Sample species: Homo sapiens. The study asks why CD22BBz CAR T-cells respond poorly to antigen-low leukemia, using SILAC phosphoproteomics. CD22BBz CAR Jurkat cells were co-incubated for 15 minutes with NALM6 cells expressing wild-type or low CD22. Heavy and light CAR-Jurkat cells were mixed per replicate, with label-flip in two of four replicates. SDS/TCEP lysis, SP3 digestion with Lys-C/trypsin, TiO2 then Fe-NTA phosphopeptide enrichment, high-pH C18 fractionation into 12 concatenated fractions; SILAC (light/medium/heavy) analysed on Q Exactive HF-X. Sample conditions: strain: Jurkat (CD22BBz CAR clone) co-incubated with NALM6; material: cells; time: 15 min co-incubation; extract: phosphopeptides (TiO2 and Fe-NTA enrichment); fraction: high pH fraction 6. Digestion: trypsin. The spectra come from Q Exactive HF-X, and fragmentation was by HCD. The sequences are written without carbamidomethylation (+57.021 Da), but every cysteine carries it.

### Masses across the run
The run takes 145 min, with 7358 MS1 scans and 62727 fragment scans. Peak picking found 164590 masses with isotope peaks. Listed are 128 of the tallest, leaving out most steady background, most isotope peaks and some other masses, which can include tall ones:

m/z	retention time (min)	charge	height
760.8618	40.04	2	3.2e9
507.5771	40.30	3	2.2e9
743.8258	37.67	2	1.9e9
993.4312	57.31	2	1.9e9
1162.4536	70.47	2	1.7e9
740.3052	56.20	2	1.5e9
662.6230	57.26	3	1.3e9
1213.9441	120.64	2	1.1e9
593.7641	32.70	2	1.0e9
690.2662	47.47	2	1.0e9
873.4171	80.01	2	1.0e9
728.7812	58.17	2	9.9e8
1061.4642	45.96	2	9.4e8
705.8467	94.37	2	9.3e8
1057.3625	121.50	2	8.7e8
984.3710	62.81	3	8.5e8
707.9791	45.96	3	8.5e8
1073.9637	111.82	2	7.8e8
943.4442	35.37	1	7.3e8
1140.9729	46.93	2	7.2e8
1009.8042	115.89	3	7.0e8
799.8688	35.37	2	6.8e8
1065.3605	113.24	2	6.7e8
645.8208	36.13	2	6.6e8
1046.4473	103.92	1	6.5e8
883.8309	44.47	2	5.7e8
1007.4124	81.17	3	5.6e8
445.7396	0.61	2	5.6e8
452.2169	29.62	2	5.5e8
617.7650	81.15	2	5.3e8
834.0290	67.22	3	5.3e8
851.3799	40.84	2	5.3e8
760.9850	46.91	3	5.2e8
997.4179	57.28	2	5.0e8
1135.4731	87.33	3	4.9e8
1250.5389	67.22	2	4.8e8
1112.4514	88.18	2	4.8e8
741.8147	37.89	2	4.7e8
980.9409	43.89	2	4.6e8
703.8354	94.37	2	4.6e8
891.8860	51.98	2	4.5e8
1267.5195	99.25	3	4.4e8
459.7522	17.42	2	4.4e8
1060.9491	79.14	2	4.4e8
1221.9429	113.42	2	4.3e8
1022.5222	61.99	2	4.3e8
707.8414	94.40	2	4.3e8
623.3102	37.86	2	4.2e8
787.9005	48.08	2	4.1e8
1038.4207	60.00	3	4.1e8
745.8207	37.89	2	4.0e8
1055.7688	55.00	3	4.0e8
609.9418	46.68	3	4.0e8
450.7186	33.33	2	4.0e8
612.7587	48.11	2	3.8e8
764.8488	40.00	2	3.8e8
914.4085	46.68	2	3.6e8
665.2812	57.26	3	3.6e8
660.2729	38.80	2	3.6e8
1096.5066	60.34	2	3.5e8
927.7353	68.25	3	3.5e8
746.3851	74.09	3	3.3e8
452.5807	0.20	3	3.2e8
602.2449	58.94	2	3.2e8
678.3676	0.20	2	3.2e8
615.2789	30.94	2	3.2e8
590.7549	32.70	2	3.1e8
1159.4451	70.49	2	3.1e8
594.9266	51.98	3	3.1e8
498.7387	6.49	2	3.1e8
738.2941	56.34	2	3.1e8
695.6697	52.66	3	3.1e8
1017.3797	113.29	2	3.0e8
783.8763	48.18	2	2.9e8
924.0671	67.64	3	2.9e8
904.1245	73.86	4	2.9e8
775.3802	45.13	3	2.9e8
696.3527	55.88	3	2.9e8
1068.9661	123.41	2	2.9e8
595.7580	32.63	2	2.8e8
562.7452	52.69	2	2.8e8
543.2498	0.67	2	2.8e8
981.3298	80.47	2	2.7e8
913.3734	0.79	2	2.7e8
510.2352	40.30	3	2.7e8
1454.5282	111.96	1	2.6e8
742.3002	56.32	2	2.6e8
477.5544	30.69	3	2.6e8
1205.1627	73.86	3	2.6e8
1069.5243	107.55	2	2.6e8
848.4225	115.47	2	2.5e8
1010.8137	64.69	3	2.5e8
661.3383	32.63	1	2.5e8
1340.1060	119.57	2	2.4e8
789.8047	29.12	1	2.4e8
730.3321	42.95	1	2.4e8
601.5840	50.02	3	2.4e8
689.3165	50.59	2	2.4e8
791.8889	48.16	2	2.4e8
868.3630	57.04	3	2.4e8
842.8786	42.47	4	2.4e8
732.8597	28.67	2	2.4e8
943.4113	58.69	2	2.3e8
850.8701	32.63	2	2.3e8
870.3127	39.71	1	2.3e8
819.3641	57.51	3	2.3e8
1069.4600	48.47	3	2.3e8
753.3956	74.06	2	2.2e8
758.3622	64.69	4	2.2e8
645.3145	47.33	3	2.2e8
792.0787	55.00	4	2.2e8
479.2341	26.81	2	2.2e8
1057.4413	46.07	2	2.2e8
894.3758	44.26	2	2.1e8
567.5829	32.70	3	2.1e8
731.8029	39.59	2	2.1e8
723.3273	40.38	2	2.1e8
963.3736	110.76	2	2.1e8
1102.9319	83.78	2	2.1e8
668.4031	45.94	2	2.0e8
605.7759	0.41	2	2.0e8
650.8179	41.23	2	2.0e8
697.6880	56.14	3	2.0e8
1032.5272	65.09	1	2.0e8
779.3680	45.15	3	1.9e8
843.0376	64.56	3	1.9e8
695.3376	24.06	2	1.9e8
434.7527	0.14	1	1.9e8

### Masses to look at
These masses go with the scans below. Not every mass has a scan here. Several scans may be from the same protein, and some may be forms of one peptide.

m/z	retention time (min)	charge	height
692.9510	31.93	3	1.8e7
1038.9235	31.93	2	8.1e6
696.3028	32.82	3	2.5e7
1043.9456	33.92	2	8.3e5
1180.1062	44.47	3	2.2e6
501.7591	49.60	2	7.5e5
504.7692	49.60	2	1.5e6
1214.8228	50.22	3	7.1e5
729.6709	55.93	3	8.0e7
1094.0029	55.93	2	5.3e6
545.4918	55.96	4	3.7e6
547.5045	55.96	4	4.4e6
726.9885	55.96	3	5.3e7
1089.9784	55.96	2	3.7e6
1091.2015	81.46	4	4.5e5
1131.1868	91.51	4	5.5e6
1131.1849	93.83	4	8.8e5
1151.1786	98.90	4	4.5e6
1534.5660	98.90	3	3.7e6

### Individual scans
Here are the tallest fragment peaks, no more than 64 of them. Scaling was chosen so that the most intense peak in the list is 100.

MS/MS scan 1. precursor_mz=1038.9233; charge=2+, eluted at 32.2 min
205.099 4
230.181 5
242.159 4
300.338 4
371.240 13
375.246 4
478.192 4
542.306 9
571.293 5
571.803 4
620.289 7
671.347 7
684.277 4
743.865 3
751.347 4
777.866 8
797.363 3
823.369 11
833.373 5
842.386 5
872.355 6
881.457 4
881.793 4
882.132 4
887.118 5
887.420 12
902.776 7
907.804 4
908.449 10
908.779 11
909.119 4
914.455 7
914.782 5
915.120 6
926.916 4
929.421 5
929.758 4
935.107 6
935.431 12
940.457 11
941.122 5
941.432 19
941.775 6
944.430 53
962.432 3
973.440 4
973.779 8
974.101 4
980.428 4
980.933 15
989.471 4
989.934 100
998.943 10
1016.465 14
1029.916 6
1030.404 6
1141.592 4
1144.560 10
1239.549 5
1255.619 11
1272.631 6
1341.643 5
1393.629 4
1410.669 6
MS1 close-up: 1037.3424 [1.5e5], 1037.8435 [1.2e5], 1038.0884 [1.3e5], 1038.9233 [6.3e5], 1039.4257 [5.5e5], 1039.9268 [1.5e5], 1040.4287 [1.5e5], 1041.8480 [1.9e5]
Leading candidate: GFEGSCS[Phospho]QKESEEGNPVR (high)
Protein: 17S U2 SnRNP complex component HTATSF1 (HTATSF1, O43719)
Fragment matches:
371.240 → y3
542.306 → y5
671.347 → y6
887.420 → y8
1016.465 → y9
1144.560 → y10
872.355 → y15++
205.099 → b2
478.192 → b5
1341.643 → y12-H3PO4
823.369 → y15-H3PO4++
989.934 → parent-H3PO4++
1029.916 → parent-H2O++
1030.404 → parent-NH3++

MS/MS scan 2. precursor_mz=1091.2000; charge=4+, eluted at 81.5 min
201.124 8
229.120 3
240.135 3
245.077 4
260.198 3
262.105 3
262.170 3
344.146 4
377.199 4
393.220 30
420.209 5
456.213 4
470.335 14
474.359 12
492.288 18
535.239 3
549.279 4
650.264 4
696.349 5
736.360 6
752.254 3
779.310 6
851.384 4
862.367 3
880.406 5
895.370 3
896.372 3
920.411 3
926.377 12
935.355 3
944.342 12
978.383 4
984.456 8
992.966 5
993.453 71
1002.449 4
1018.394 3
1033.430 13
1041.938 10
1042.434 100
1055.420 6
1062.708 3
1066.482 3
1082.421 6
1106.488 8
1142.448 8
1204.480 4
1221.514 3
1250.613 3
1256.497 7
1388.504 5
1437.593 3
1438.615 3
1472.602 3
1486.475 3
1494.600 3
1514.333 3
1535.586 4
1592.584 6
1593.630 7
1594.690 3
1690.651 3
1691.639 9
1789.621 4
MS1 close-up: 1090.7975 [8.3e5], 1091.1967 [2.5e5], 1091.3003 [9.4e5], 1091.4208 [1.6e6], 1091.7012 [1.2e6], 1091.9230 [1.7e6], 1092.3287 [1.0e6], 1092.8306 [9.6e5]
Leading candidate: DLDEEGSEKELHENVLDKELEENDS[Phospho]ENSEFEDDGSEK (low) / DLDEEGS[Phospho]EKELHENVLDKELEENDSENSEFEDDGSEK (low)
The site of the modification is ambiguous.
Protein: 17S U2 SnRNP complex component HTATSF1 (HTATSF1, O43719)
Fragment matches, taking the likeliest candidate:
420.209 → y4
535.239 → y5
650.264 → y6
779.310 → y7
926.377 → y8
1055.420 → y9
1142.448 → y10
1256.497 → y11
229.120 → b2
344.146 → b3
201.124 → a2

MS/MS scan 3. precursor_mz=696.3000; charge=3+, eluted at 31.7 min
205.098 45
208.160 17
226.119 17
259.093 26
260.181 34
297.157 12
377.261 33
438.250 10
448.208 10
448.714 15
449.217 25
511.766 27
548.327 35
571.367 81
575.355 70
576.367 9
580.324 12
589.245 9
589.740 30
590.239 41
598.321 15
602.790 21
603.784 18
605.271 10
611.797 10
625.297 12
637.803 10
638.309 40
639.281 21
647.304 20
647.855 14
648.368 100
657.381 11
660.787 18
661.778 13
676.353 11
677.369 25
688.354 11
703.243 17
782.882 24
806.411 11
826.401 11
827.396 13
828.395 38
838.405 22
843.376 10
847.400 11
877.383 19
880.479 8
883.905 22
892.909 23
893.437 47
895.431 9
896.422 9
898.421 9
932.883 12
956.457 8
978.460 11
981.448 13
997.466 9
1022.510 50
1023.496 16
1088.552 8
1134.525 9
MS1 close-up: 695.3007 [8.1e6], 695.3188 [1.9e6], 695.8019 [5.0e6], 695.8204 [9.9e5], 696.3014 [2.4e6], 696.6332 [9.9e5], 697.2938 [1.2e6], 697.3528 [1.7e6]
Leading candidate: GFEGSCS[Phospho]QK[Label:2H(4)]ESEEGNPVR[Label:13C(6)] (medium) / GFEGS[Phospho]CSQK[Label:2H(4)]ESEEGNPVR[Label:13C(6)] (very low) / GFEGSCSQK[Label:2H(4)]ES[Phospho]EEGNPVR[Label:13C(6)] (very low)
The site of the modification is ambiguous.
Protein: 17S U2 SnRNP complex component HTATSF1 (HTATSF1, O43719)
Fragment matches, taking the likeliest candidate:
377.261 → y3
548.327 → y5
677.369 → y6
806.411 → y7
893.437 → y8
877.383 → y15++
205.098 → b2
676.353 → y12-H3PO4++
828.395 → y15-H3PO4++
892.909 → y16-H3PO4++

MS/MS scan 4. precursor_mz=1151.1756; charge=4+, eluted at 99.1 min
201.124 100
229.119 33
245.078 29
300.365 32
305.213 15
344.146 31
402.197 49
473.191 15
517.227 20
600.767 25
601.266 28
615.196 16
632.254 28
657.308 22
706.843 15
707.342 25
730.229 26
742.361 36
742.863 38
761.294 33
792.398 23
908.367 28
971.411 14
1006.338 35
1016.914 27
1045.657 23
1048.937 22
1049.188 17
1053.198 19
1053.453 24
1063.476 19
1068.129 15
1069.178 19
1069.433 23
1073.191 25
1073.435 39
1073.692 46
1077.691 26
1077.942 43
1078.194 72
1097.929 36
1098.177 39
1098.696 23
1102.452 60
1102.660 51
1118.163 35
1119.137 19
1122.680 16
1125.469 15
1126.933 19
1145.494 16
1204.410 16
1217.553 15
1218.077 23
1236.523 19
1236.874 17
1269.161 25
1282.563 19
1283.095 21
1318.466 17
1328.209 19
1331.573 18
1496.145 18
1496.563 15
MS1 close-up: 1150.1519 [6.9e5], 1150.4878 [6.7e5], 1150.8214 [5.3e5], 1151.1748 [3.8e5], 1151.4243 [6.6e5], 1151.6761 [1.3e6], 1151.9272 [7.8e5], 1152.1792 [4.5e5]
Leading candidate: DLDEEGS[Phospho]EKELHENVLDKELEENDS[Phospho]ENS[Phospho]EFEDDGS[Phospho]EK (medium)
Protein: 17S U2 SnRNP complex component HTATSF1 (HTATSF1, O43719), if the peptide is right
Fragment matches:
615.196 → y5
730.229 → y6
1006.338 → y8
229.119 → b2
344.146 → b3
473.191 → b4
1016.914 → b17++
1145.494 → b19++
402.197 → y4-H3PO4
517.227 → y5-H3PO4
632.254 → y6-H3PO4
761.294 → y7-H3PO4
908.367 → y8-H3PO4
1204.410 → y10-H3PO4
1318.466 → y11-H3PO4
1217.553 → b21-H3PO4++
201.124 → a2

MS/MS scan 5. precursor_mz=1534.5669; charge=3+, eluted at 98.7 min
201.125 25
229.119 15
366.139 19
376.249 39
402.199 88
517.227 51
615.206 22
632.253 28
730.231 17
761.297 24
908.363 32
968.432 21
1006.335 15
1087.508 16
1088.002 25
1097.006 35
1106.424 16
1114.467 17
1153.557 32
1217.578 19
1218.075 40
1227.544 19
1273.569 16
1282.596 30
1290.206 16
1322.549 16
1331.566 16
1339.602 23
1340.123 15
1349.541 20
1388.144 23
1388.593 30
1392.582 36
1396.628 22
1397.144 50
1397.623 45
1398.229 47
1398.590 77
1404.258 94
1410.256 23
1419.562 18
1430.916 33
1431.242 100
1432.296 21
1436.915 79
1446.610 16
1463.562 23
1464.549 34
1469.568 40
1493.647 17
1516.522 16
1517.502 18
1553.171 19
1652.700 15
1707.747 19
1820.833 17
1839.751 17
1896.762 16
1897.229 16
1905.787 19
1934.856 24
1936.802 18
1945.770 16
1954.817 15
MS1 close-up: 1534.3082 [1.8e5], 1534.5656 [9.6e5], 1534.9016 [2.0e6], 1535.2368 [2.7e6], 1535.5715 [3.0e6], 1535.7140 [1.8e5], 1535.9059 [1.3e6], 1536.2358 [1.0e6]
Leading candidate: DLDEEGS[Phospho]EKELHENVLDKELEENDS[Phospho]ENS[Phospho]EFEDDGS[Phospho]EK (medium)
Protein: 17S U2 SnRNP complex component HTATSF1 (HTATSF1, O43719), if the peptide is right
Fragment matches:
615.206 → y5
730.231 → y6
1006.335 → y8
229.119 → b2
402.199 → y4-H3PO4
517.227 → y5-H3PO4
632.253 → y6-H3PO4
761.297 → y7-H3PO4
908.363 → y8-H3PO4
1839.751 → y30-H3PO4++
1114.467 → b10-H3PO4
1227.544 → b11-H3PO4
1493.647 → b13-H3PO4
1934.856 → b17-H3PO4
1217.578 → b21-H3PO4++
1322.549 → b22-NH3++
1396.628 → b24-H3PO4++
201.125 → a2
1218.075 → b21-H3PO4++ isotope

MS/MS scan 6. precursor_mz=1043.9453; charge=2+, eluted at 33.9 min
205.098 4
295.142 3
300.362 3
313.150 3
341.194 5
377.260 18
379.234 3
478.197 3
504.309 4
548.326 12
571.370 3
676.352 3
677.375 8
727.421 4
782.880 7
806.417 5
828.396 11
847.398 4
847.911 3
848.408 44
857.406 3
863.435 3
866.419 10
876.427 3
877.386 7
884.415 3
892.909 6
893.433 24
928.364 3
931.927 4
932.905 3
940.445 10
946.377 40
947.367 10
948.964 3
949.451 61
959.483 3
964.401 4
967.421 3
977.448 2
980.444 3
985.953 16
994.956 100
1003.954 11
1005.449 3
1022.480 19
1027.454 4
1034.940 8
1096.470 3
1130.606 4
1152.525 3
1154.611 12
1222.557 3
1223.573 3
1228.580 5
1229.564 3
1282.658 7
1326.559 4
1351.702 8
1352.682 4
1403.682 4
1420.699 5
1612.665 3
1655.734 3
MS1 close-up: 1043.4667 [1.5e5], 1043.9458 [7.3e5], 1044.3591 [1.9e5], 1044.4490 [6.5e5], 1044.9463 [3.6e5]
Relative to scan 1, this peptide measures about 10.04 Da heavier. Shared peaks include scan 1's b2 and b5. Moved by the same mass, divided by the ion's charge: scan 1's y10 to 1154.611, y15++ to 877.386.
Leading candidate: GFEGSCS[Phospho]QK[Label:2H(4)]ESEEGNPVR[Label:13C(6)] (high)
Protein: 17S U2 SnRNP complex component HTATSF1 (HTATSF1, O43719)
Fragment matches:
377.260 → y3
548.326 → y5
677.375 → y6
806.417 → y7
893.433 → y8
1022.480 → y9
1154.611 → y10
1282.658 → y11
877.386 → y15++
205.098 → b2
478.197 → b5
876.427 → y8-NH3
1005.449 → y9-NH3
1351.702 → y12-H3PO4
676.352 → y12-H3PO4++
828.396 → y15-H3PO4++
892.909 → y16-H3PO4++
932.905 → y16-H2O++
967.421 → b9-H3PO4
1096.470 → b10-H3PO4
1612.665 → b15-H3PO4
994.956 → parent-H3PO4++
1034.940 → parent-H2O++

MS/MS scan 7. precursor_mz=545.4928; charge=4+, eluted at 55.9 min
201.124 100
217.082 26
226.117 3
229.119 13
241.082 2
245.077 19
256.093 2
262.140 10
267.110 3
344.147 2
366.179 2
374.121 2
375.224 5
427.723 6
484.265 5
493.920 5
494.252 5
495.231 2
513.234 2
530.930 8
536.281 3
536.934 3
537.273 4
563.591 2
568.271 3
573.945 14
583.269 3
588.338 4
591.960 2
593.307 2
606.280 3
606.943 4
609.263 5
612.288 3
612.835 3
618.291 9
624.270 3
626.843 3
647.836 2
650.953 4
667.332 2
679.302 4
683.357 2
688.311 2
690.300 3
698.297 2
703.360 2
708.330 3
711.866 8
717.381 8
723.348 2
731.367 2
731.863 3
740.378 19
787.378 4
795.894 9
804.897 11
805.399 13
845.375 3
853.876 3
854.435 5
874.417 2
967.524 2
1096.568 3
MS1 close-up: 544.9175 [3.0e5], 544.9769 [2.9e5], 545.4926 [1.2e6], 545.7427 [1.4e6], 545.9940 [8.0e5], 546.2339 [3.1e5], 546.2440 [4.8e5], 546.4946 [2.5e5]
Leading candidate: DLDEEGS[Phospho]EKELHENVLDK (high)
Protein: 17S U2 SnRNP complex component HTATSF1 (HTATSF1, O43719)
Fragment matches:
262.140 → y2
375.224 → y3
588.338 → y5
717.381 → y6
854.435 → y7
427.723 → y7++
967.524 → y8
484.265 → y8++
1096.568 → y9
612.835 → y10++
650.953 → y16+++
229.119 → b2
344.147 → b3
711.866 → y12-H3PO4++
740.378 → y13-H3PO4++
804.897 → y14-H3PO4++
845.375 → y14-NH3++
201.124 → a2
217.082 → int. DE-CO
245.077 → int. DE
267.110 → int. HE
374.121 → int. DEE
805.399 → y14-H3PO4++ isotope

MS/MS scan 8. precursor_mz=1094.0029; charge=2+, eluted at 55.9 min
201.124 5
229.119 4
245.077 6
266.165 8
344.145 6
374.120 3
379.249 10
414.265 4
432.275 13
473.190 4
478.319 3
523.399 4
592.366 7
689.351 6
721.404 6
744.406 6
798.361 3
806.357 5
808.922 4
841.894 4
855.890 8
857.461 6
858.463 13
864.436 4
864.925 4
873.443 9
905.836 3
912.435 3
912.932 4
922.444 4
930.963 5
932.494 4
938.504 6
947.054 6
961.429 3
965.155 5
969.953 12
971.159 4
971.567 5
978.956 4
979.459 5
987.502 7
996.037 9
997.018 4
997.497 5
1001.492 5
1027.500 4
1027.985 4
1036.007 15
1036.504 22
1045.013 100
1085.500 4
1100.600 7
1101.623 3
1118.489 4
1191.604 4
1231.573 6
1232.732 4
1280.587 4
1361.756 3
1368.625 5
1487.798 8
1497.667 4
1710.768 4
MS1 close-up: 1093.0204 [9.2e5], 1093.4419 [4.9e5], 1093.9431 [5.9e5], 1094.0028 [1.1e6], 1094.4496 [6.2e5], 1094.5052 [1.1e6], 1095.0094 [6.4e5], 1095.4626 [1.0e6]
Leading candidate: DLDEEGS[Phospho]EK[Label:2H(4)]ELHENVLDK[Label:2H(4)] (high)
Protein: 17S U2 SnRNP complex component HTATSF1 (HTATSF1, O43719)
Fragment matches:
266.165 → y2
379.249 → y3
478.319 → y4
592.366 → y5
721.404 → y6
858.463 → y7
1100.600 → y9
1232.732 → y10
1361.756 → y11
922.444 → y15++
1036.504 → y17++
229.119 → b2
344.145 → b3
473.190 → b4
961.429 → b16++
1487.798 → y13-H3PO4
744.406 → y13-H3PO4++
808.922 → y14-H3PO4++
873.443 → y15-H3PO4++
930.963 → y16-H3PO4++
987.502 → y17-H3PO4++
1027.500 → y17-H2O++
1027.985 → y17-NH3++
1118.489 → b10-H3PO4
1231.573 → b11-H3PO4
1368.625 → b12-H3PO4
1497.667 → b13-H3PO4
806.357 → b14-H3PO4++
1710.768 → b15-H3PO4
855.890 → b15-H3PO4++
912.435 → b16-H3PO4++
969.953 → b17-H3PO4++
201.124 → a2
1045.013 → parent-H3PO4++
1085.500 → parent-NH3++
245.077 → int. DE
374.120 → int. DEE
912.932 → b16-H3PO4++ isotope

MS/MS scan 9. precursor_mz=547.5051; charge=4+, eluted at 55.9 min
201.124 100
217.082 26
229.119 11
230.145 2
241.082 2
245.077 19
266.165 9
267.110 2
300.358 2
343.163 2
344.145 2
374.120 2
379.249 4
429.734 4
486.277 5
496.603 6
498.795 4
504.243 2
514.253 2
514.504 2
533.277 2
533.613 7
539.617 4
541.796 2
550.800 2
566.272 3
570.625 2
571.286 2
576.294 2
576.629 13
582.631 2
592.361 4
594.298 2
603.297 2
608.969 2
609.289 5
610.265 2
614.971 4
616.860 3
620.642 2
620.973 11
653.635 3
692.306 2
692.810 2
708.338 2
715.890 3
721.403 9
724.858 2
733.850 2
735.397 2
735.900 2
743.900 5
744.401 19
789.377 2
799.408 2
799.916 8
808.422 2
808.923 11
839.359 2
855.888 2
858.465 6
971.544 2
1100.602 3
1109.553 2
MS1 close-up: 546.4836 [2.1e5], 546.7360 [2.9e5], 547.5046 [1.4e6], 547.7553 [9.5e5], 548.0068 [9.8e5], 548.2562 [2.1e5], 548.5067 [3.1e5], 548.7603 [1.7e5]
The same neutral mass as scan 8, at another charge and at about the same time. Shared peaks include scan 8's b2, b3, y2, y3, y5, y6, y7 and y9.
Leading candidate: DLDEEGS[Phospho]EK[Label:2H(4)]ELHENVLDK[Label:2H(4)] (high)
Protein: 17S U2 SnRNP complex component HTATSF1 (HTATSF1, O43719)
Fragment matches:
266.165 → y2
379.249 → y3
592.361 → y5
721.403 → y6
858.465 → y7
429.734 → y7++
971.544 → y8
486.277 → y8++
1100.602 → y9
550.800 → y9++
616.860 → y10++
653.635 → y16+++
229.119 → b2
344.145 → b3
541.796 → y9-H2O++
715.890 → y12-H3PO4++
744.401 → y13-H3PO4++
808.923 → y14-H3PO4++
855.888 → b15-H3PO4++
201.124 → a2
217.082 → int. DE-CO
245.077 → int. DE
267.110 → int. HE
343.163 → int. ENV
374.120 → int. DEE

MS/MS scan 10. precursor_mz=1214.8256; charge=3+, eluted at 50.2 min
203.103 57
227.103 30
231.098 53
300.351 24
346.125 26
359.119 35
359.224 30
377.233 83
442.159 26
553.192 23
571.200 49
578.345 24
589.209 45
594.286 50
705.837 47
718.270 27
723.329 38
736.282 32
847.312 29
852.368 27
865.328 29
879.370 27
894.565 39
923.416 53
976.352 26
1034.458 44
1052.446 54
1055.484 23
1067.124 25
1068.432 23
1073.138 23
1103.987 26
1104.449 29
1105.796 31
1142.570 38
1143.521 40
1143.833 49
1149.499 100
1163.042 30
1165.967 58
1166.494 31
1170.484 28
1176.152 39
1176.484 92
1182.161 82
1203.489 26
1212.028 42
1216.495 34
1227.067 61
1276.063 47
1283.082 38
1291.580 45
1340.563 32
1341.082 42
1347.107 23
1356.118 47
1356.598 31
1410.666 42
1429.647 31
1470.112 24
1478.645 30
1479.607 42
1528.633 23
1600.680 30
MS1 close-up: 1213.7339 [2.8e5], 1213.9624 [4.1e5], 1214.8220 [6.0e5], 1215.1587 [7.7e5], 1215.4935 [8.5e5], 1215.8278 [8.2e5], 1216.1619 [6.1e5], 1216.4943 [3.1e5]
Leading candidate: TEDGGEFEEGASENNAK[Label:2H(4)]ES[Phospho]S[Phospho]PEK[Label:2H(4)]EAEEGCPEK[Label:2H(4)] (medium) / TEDGGEFEEGAS[Phospho]ENNAK[Label:2H(4)]ESS[Phospho]PEK[Label:2H(4)]EAEEGCPEK[Label:2H(4)] (very low)
The site of the modification is ambiguous.
Protein: 17S U2 SnRNP complex component HTATSF1 (HTATSF1, O43719)
Fragment matches, taking the likeliest candidate:
377.233 → y3
594.286 → y5
723.329 → y6
852.368 → y7
923.416 → y8
1052.446 → y9
1410.666 → y12
705.837 → y12++
231.098 → b2
346.125 → b3
589.209 → b6
736.282 → b7
865.328 → b8
359.224 → y3-H2O
1103.987 → y19-H3PO4++
1212.028 → y21-H3PO4++
1276.063 → y23-H3PO4++
1340.563 → y24-H3PO4++
1478.645 → y26-H3PO4++
442.159 → b5-H2O
571.200 → b6-H2O
718.270 → b7-H2O
847.312 → b8-H2O
976.352 → b9-H2O
203.103 → a2
1182.161 → parent-H3PO4+++
227.103 → int. PE
359.119 → int. EDGG

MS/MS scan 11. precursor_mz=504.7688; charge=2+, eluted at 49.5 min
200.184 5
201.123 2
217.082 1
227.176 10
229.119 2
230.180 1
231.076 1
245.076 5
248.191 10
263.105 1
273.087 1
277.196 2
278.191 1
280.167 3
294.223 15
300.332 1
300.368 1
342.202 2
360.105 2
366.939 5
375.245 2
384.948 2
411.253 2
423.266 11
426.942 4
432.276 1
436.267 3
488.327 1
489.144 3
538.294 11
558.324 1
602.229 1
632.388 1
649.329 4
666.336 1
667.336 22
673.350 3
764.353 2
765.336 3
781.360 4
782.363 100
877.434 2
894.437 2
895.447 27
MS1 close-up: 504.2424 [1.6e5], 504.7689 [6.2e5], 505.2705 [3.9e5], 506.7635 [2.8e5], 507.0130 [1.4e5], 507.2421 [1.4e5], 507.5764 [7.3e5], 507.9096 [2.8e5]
Leading candidate: LLDEDEIR[Label:13C(6)] (high)
Protein: 17S U2 SnRNP complex component HTATSF1 (HTATSF1, O43719)
Fragment matches:
294.223 → y2
423.266 → y3
538.294 → y4
667.336 → y5
782.363 → y6
895.447 → y7
227.176 → b2
342.202 → b3
277.196 → y2-NH3
649.329 → y5-H2O
764.353 → y6-H2O
765.336 → y6-NH3
877.434 → y7-H2O
201.123 → int. LD-CO
217.082 → int. DE-CO
229.119 → int. LD
245.076 → int. DE
360.105 → int. DED
489.144 → int. DEDE

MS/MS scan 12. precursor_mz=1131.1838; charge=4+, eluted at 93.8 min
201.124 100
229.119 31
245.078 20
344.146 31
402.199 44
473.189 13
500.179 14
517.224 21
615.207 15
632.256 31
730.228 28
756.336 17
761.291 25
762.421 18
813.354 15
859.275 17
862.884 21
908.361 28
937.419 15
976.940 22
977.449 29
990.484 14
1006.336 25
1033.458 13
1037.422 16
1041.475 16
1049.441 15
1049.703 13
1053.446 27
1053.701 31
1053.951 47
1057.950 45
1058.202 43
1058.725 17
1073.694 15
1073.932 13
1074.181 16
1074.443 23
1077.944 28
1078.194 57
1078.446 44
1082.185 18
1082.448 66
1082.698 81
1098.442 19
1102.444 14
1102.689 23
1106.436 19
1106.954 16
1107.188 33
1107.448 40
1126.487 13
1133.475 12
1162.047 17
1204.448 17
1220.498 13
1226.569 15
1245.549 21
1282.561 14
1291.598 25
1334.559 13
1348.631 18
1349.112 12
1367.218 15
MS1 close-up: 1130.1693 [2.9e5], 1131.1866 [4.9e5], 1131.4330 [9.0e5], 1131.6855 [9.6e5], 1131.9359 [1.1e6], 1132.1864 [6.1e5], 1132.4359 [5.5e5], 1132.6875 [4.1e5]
Against scan 8, this peptide measures about 2334.71 Da heavier. Shared peaks include scan 8's b2, b3 and b4.
Leading candidate: DLDEEGSEKELHENVLDKELEENDS[Phospho]ENS[Phospho]EFEDDGS[Phospho]EK (medium)
Protein: 17S U2 SnRNP complex component HTATSF1 (HTATSF1, O43719), if the peptide is right
Fragment matches:
500.179 → y4
615.207 → y5
730.228 → y6
859.275 → y7
1006.336 → y8
229.119 → b2
344.146 → b3
473.189 → b4
1245.549 → b11
756.336 → b13++
813.354 → b14++
862.884 → b15++
976.940 → b17++
1162.047 → b20++
1226.569 → b21++
937.419 → b24+++
402.199 → y4-H3PO4
517.224 → y5-H3PO4
632.256 → y6-H3PO4
761.291 → y7-H3PO4
908.361 → y8-H3PO4
1037.422 → y9-H3PO4
1282.561 → b22-NH3++
201.124 → a2
977.449 → b17++ isotope

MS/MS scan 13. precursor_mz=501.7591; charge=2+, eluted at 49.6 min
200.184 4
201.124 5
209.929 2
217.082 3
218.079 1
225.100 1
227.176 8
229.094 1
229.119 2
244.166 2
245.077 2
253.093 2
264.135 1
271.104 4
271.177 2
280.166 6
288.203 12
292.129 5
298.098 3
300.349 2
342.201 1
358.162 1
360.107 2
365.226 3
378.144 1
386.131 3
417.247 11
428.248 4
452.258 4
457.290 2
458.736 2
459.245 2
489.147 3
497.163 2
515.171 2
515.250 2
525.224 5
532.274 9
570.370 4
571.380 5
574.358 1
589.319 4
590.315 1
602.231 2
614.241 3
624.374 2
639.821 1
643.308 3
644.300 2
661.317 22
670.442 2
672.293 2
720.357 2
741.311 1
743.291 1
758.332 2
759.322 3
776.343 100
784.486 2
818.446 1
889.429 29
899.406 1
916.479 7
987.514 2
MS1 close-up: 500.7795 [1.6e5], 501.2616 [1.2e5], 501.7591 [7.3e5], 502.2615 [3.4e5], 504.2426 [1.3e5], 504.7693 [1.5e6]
Relative to scan 11, this peptide measures about 6.02 Da lighter. Recurring here: that scan's b2 and b3. Shifted by that mass: that scan's y2 to 288.203, y3 to 417.247, y4 to 532.274, y5 to 661.317, y6 to 776.343.
Leading candidate: LLDEDEIR (high)
Protein: 17S U2 SnRNP complex component HTATSF1 (HTATSF1, O43719)
Fragment matches:
288.203 → y2
417.247 → y3
532.274 → y4
661.317 → y5
776.343 → y6
889.429 → y7
227.176 → b2
342.201 → b3
271.177 → y2-NH3
515.250 → y4-NH3
643.308 → y5-H2O
758.332 → y6-H2O
759.322 → y6-NH3
201.124 → int. LD-CO
217.082 → int. DE-CO
229.119 → int. LD
245.077 → int. DE
358.162 → int. LDE
360.107 → int. DED
489.147 → int. DEDE

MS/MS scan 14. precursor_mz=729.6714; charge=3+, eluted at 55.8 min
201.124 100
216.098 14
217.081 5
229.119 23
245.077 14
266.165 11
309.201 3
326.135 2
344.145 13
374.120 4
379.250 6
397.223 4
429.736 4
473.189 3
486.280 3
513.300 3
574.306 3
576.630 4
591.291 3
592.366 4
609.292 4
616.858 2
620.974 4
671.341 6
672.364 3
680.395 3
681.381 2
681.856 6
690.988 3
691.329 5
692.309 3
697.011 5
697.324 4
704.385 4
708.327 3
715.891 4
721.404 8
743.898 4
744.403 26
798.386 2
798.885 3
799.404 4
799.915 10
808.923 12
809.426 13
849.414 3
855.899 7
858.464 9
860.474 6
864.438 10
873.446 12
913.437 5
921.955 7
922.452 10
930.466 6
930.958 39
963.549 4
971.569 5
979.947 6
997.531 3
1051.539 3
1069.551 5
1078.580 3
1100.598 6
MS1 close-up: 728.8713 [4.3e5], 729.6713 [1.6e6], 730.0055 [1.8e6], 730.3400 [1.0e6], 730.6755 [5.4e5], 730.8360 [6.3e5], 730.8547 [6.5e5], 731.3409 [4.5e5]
Same neutral mass as scan 9, in a different charge state and at about the same time. The peaks in common include that scan's y3, y5, y6, y7, y7++, y8++, y9 and y10++.
Leading candidate: DLDEEGS[Phospho]EK[Label:2H(4)]ELHENVLDK[Label:2H(4)] (high)
Protein: 17S U2 SnRNP complex component HTATSF1 (HTATSF1, O43719)
Fragment matches:
266.165 → y2
379.250 → y3
592.366 → y5
721.404 → y6
858.464 → y7
429.736 → y7++
486.280 → y8++
1100.598 → y9
616.858 → y10++
681.381 → y11++
979.947 → y16++
691.329 → y17+++
229.119 → b2
344.145 → b3
473.189 → b4
704.385 → y6-NH3
715.891 → y12-H3PO4++
744.403 → y13-H3PO4++
808.923 → y14-H3PO4++
873.446 → y15-H3PO4++
913.437 → y15-H2O++
930.958 → y16-H3PO4++
326.135 → b3-H2O
855.899 → b15-H3PO4++
201.124 → a2
697.011 → parent-H3PO4+++
217.081 → int. DE-CO
245.077 → int. DE
374.120 → int. DEE
809.426 → y14-H3PO4++ isotope

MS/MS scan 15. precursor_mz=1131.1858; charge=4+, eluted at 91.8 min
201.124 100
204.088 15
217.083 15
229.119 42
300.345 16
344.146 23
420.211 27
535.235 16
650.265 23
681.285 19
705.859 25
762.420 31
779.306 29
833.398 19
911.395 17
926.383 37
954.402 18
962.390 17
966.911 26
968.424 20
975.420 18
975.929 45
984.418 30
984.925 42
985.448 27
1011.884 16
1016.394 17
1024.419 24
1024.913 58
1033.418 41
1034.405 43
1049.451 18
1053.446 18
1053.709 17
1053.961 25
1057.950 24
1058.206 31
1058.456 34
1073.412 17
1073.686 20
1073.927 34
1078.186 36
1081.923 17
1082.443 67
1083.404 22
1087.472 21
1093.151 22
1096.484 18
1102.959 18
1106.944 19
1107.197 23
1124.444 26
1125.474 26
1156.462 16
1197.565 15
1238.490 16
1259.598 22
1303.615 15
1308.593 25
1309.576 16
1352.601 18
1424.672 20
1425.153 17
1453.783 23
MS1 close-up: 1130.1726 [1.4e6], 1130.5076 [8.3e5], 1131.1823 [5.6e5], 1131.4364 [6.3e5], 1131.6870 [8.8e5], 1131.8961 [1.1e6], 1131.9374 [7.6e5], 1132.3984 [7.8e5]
Leading candidate: DLDEEGS[Phospho]EKELHENVLDKELEENDS[Phospho]ENS[Phospho]EFEDDGSEK (medium)
Protein: 17S U2 SnRNP complex component HTATSF1 (HTATSF1, O43719), if the peptide is right
Fragment matches:
420.211 → y4
535.235 → y5
650.265 → y6
779.306 → y7
926.383 → y8
229.119 → b2
344.146 → b3
1083.404 → b9
1124.444 → y10-H3PO4
1238.490 → y11-H3PO4
201.124 → a2

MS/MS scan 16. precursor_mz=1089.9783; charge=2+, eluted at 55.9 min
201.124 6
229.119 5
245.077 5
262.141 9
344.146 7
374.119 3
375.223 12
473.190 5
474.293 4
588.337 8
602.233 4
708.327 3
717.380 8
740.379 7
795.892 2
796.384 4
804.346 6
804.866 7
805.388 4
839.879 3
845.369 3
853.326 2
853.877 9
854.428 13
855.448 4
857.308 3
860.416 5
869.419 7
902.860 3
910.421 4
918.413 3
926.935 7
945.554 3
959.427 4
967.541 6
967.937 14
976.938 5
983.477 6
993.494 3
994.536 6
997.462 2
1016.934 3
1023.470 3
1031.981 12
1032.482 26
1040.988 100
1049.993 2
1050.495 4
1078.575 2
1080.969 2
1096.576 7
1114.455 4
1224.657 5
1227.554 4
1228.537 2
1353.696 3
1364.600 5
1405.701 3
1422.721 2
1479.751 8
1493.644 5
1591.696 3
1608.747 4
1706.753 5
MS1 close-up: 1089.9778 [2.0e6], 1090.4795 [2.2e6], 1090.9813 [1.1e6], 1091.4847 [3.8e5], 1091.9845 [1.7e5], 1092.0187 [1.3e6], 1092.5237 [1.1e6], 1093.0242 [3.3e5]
Same neutral mass as scan 7, in a different charge state and at about the same time. Shared peaks include that scan's b2, b3, y2, y3, y5, y6, y7 and y9.
Leading candidate: DLDEEGS[Phospho]EKELHENVLDK (high)
Protein: 17S U2 SnRNP complex component HTATSF1 (HTATSF1, O43719)
Fragment matches:
262.141 → y2
375.223 → y3
474.293 → y4
588.337 → y5
717.380 → y6
854.428 → y7
1096.576 → y9
1224.657 → y10
1353.696 → y11
1706.753 → y14
853.877 → y14++
918.413 → y15++
1032.482 → y17++
229.119 → b2
344.146 → b3
473.190 → b4
602.233 → b5
853.326 → b14++
902.860 → b15++
959.427 → b16++
1016.934 → b17++
1422.721 → y12-H3PO4
1479.751 → y13-H3PO4
740.379 → y13-H3PO4++
845.369 → y14-NH3++
869.419 → y15-H3PO4++
926.935 → y16-H3PO4++
983.477 → y17-H3PO4++
1023.470 → y17-H2O++
857.308 → b8-H3PO4
1114.455 → b10-H3PO4
1227.554 → b11-H3PO4
1364.600 → b12-H3PO4
1493.644 → b13-H3PO4
804.346 → b14-H3PO4++
910.421 → b16-H3PO4++
967.937 → b17-H3PO4++
201.124 → a2
1040.988 → parent-H3PO4++
1080.969 → parent-H2O++
245.077 → int. DE
374.119 → int. DEE

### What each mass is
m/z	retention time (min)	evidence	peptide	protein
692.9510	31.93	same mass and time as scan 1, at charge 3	GFEGSCS[Phospho]QKESEEGNPVR	HTATSF1
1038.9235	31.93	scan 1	GFEGSCS[Phospho]QKESEEGNPVR	HTATSF1
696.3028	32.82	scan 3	GFEGSCS[Phospho]QK[Label:2H(4)]ESEEGNPVR[Label:13C(6)] (site uncertain)	HTATSF1
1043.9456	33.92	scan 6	GFEGSCS[Phospho]QK[Label:2H(4)]ESEEGNPVR[Label:13C(6)]	HTATSF1
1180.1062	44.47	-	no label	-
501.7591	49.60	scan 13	LLDEDEIR	HTATSF1
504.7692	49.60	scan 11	LLDEDEIR[Label:13C(6)]	HTATSF1
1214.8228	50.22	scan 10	TEDGGEFEEGASENNAK[Label:2H(4)]ES[Phospho]S[Phospho]PEK[Label:2H(4)]EAEEGCPEK[Label:2H(4)] (site uncertain)	HTATSF1
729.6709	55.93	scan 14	DLDEEGS[Phospho]EK[Label:2H(4)]ELHENVLDK[Label:2H(4)]	HTATSF1
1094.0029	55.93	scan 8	DLDEEGS[Phospho]EK[Label:2H(4)]ELHENVLDK[Label:2H(4)]	HTATSF1
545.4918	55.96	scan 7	DLDEEGS[Phospho]EKELHENVLDK	HTATSF1
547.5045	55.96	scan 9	DLDEEGS[Phospho]EK[Label:2H(4)]ELHENVLDK[Label:2H(4)]	HTATSF1
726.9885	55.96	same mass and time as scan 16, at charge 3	DLDEEGS[Phospho]EKELHENVLDK	HTATSF1
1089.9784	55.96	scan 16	DLDEEGS[Phospho]EKELHENVLDK	HTATSF1
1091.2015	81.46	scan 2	DLDEEGSEKELHENVLDKELEENDS[Phospho]ENSEFEDDGSEK (site uncertain)	HTATSF1
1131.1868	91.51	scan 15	DLDEEGS[Phospho]EKELHENVLDKELEENDS[Phospho]ENS[Phospho]EFEDDGSEK (uncertain)	HTATSF1, if the peptide is right
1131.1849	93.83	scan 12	DLDEEGSEKELHENVLDKELEENDS[Phospho]ENS[Phospho]EFEDDGS[Phospho]EK (uncertain)	HTATSF1, if the peptide is right
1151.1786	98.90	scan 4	DLDEEGS[Phospho]EKELHENVLDKELEENDS[Phospho]ENS[Phospho]EFEDDGS[Phospho]EK (uncertain)	HTATSF1, if the peptide is right
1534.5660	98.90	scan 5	DLDEEGS[Phospho]EKELHENVLDKELEENDS[Phospho]ENS[Phospho]EFEDDGS[Phospho]EK (uncertain)	HTATSF1, if the peptide is right

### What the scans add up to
- Scans 1, 2, 3, 6, 7, 8, 9, 10, 11, 13, 14 and 16: 5 peptides of 17S U2 SnRNP complex component HTATSF1 (HTATSF1, O43719). These scans cover residues 200-207, 434-465, 475-492 and 573-609 of its 755 residues. Scans 4, 5, 12 and 15 may belong here too.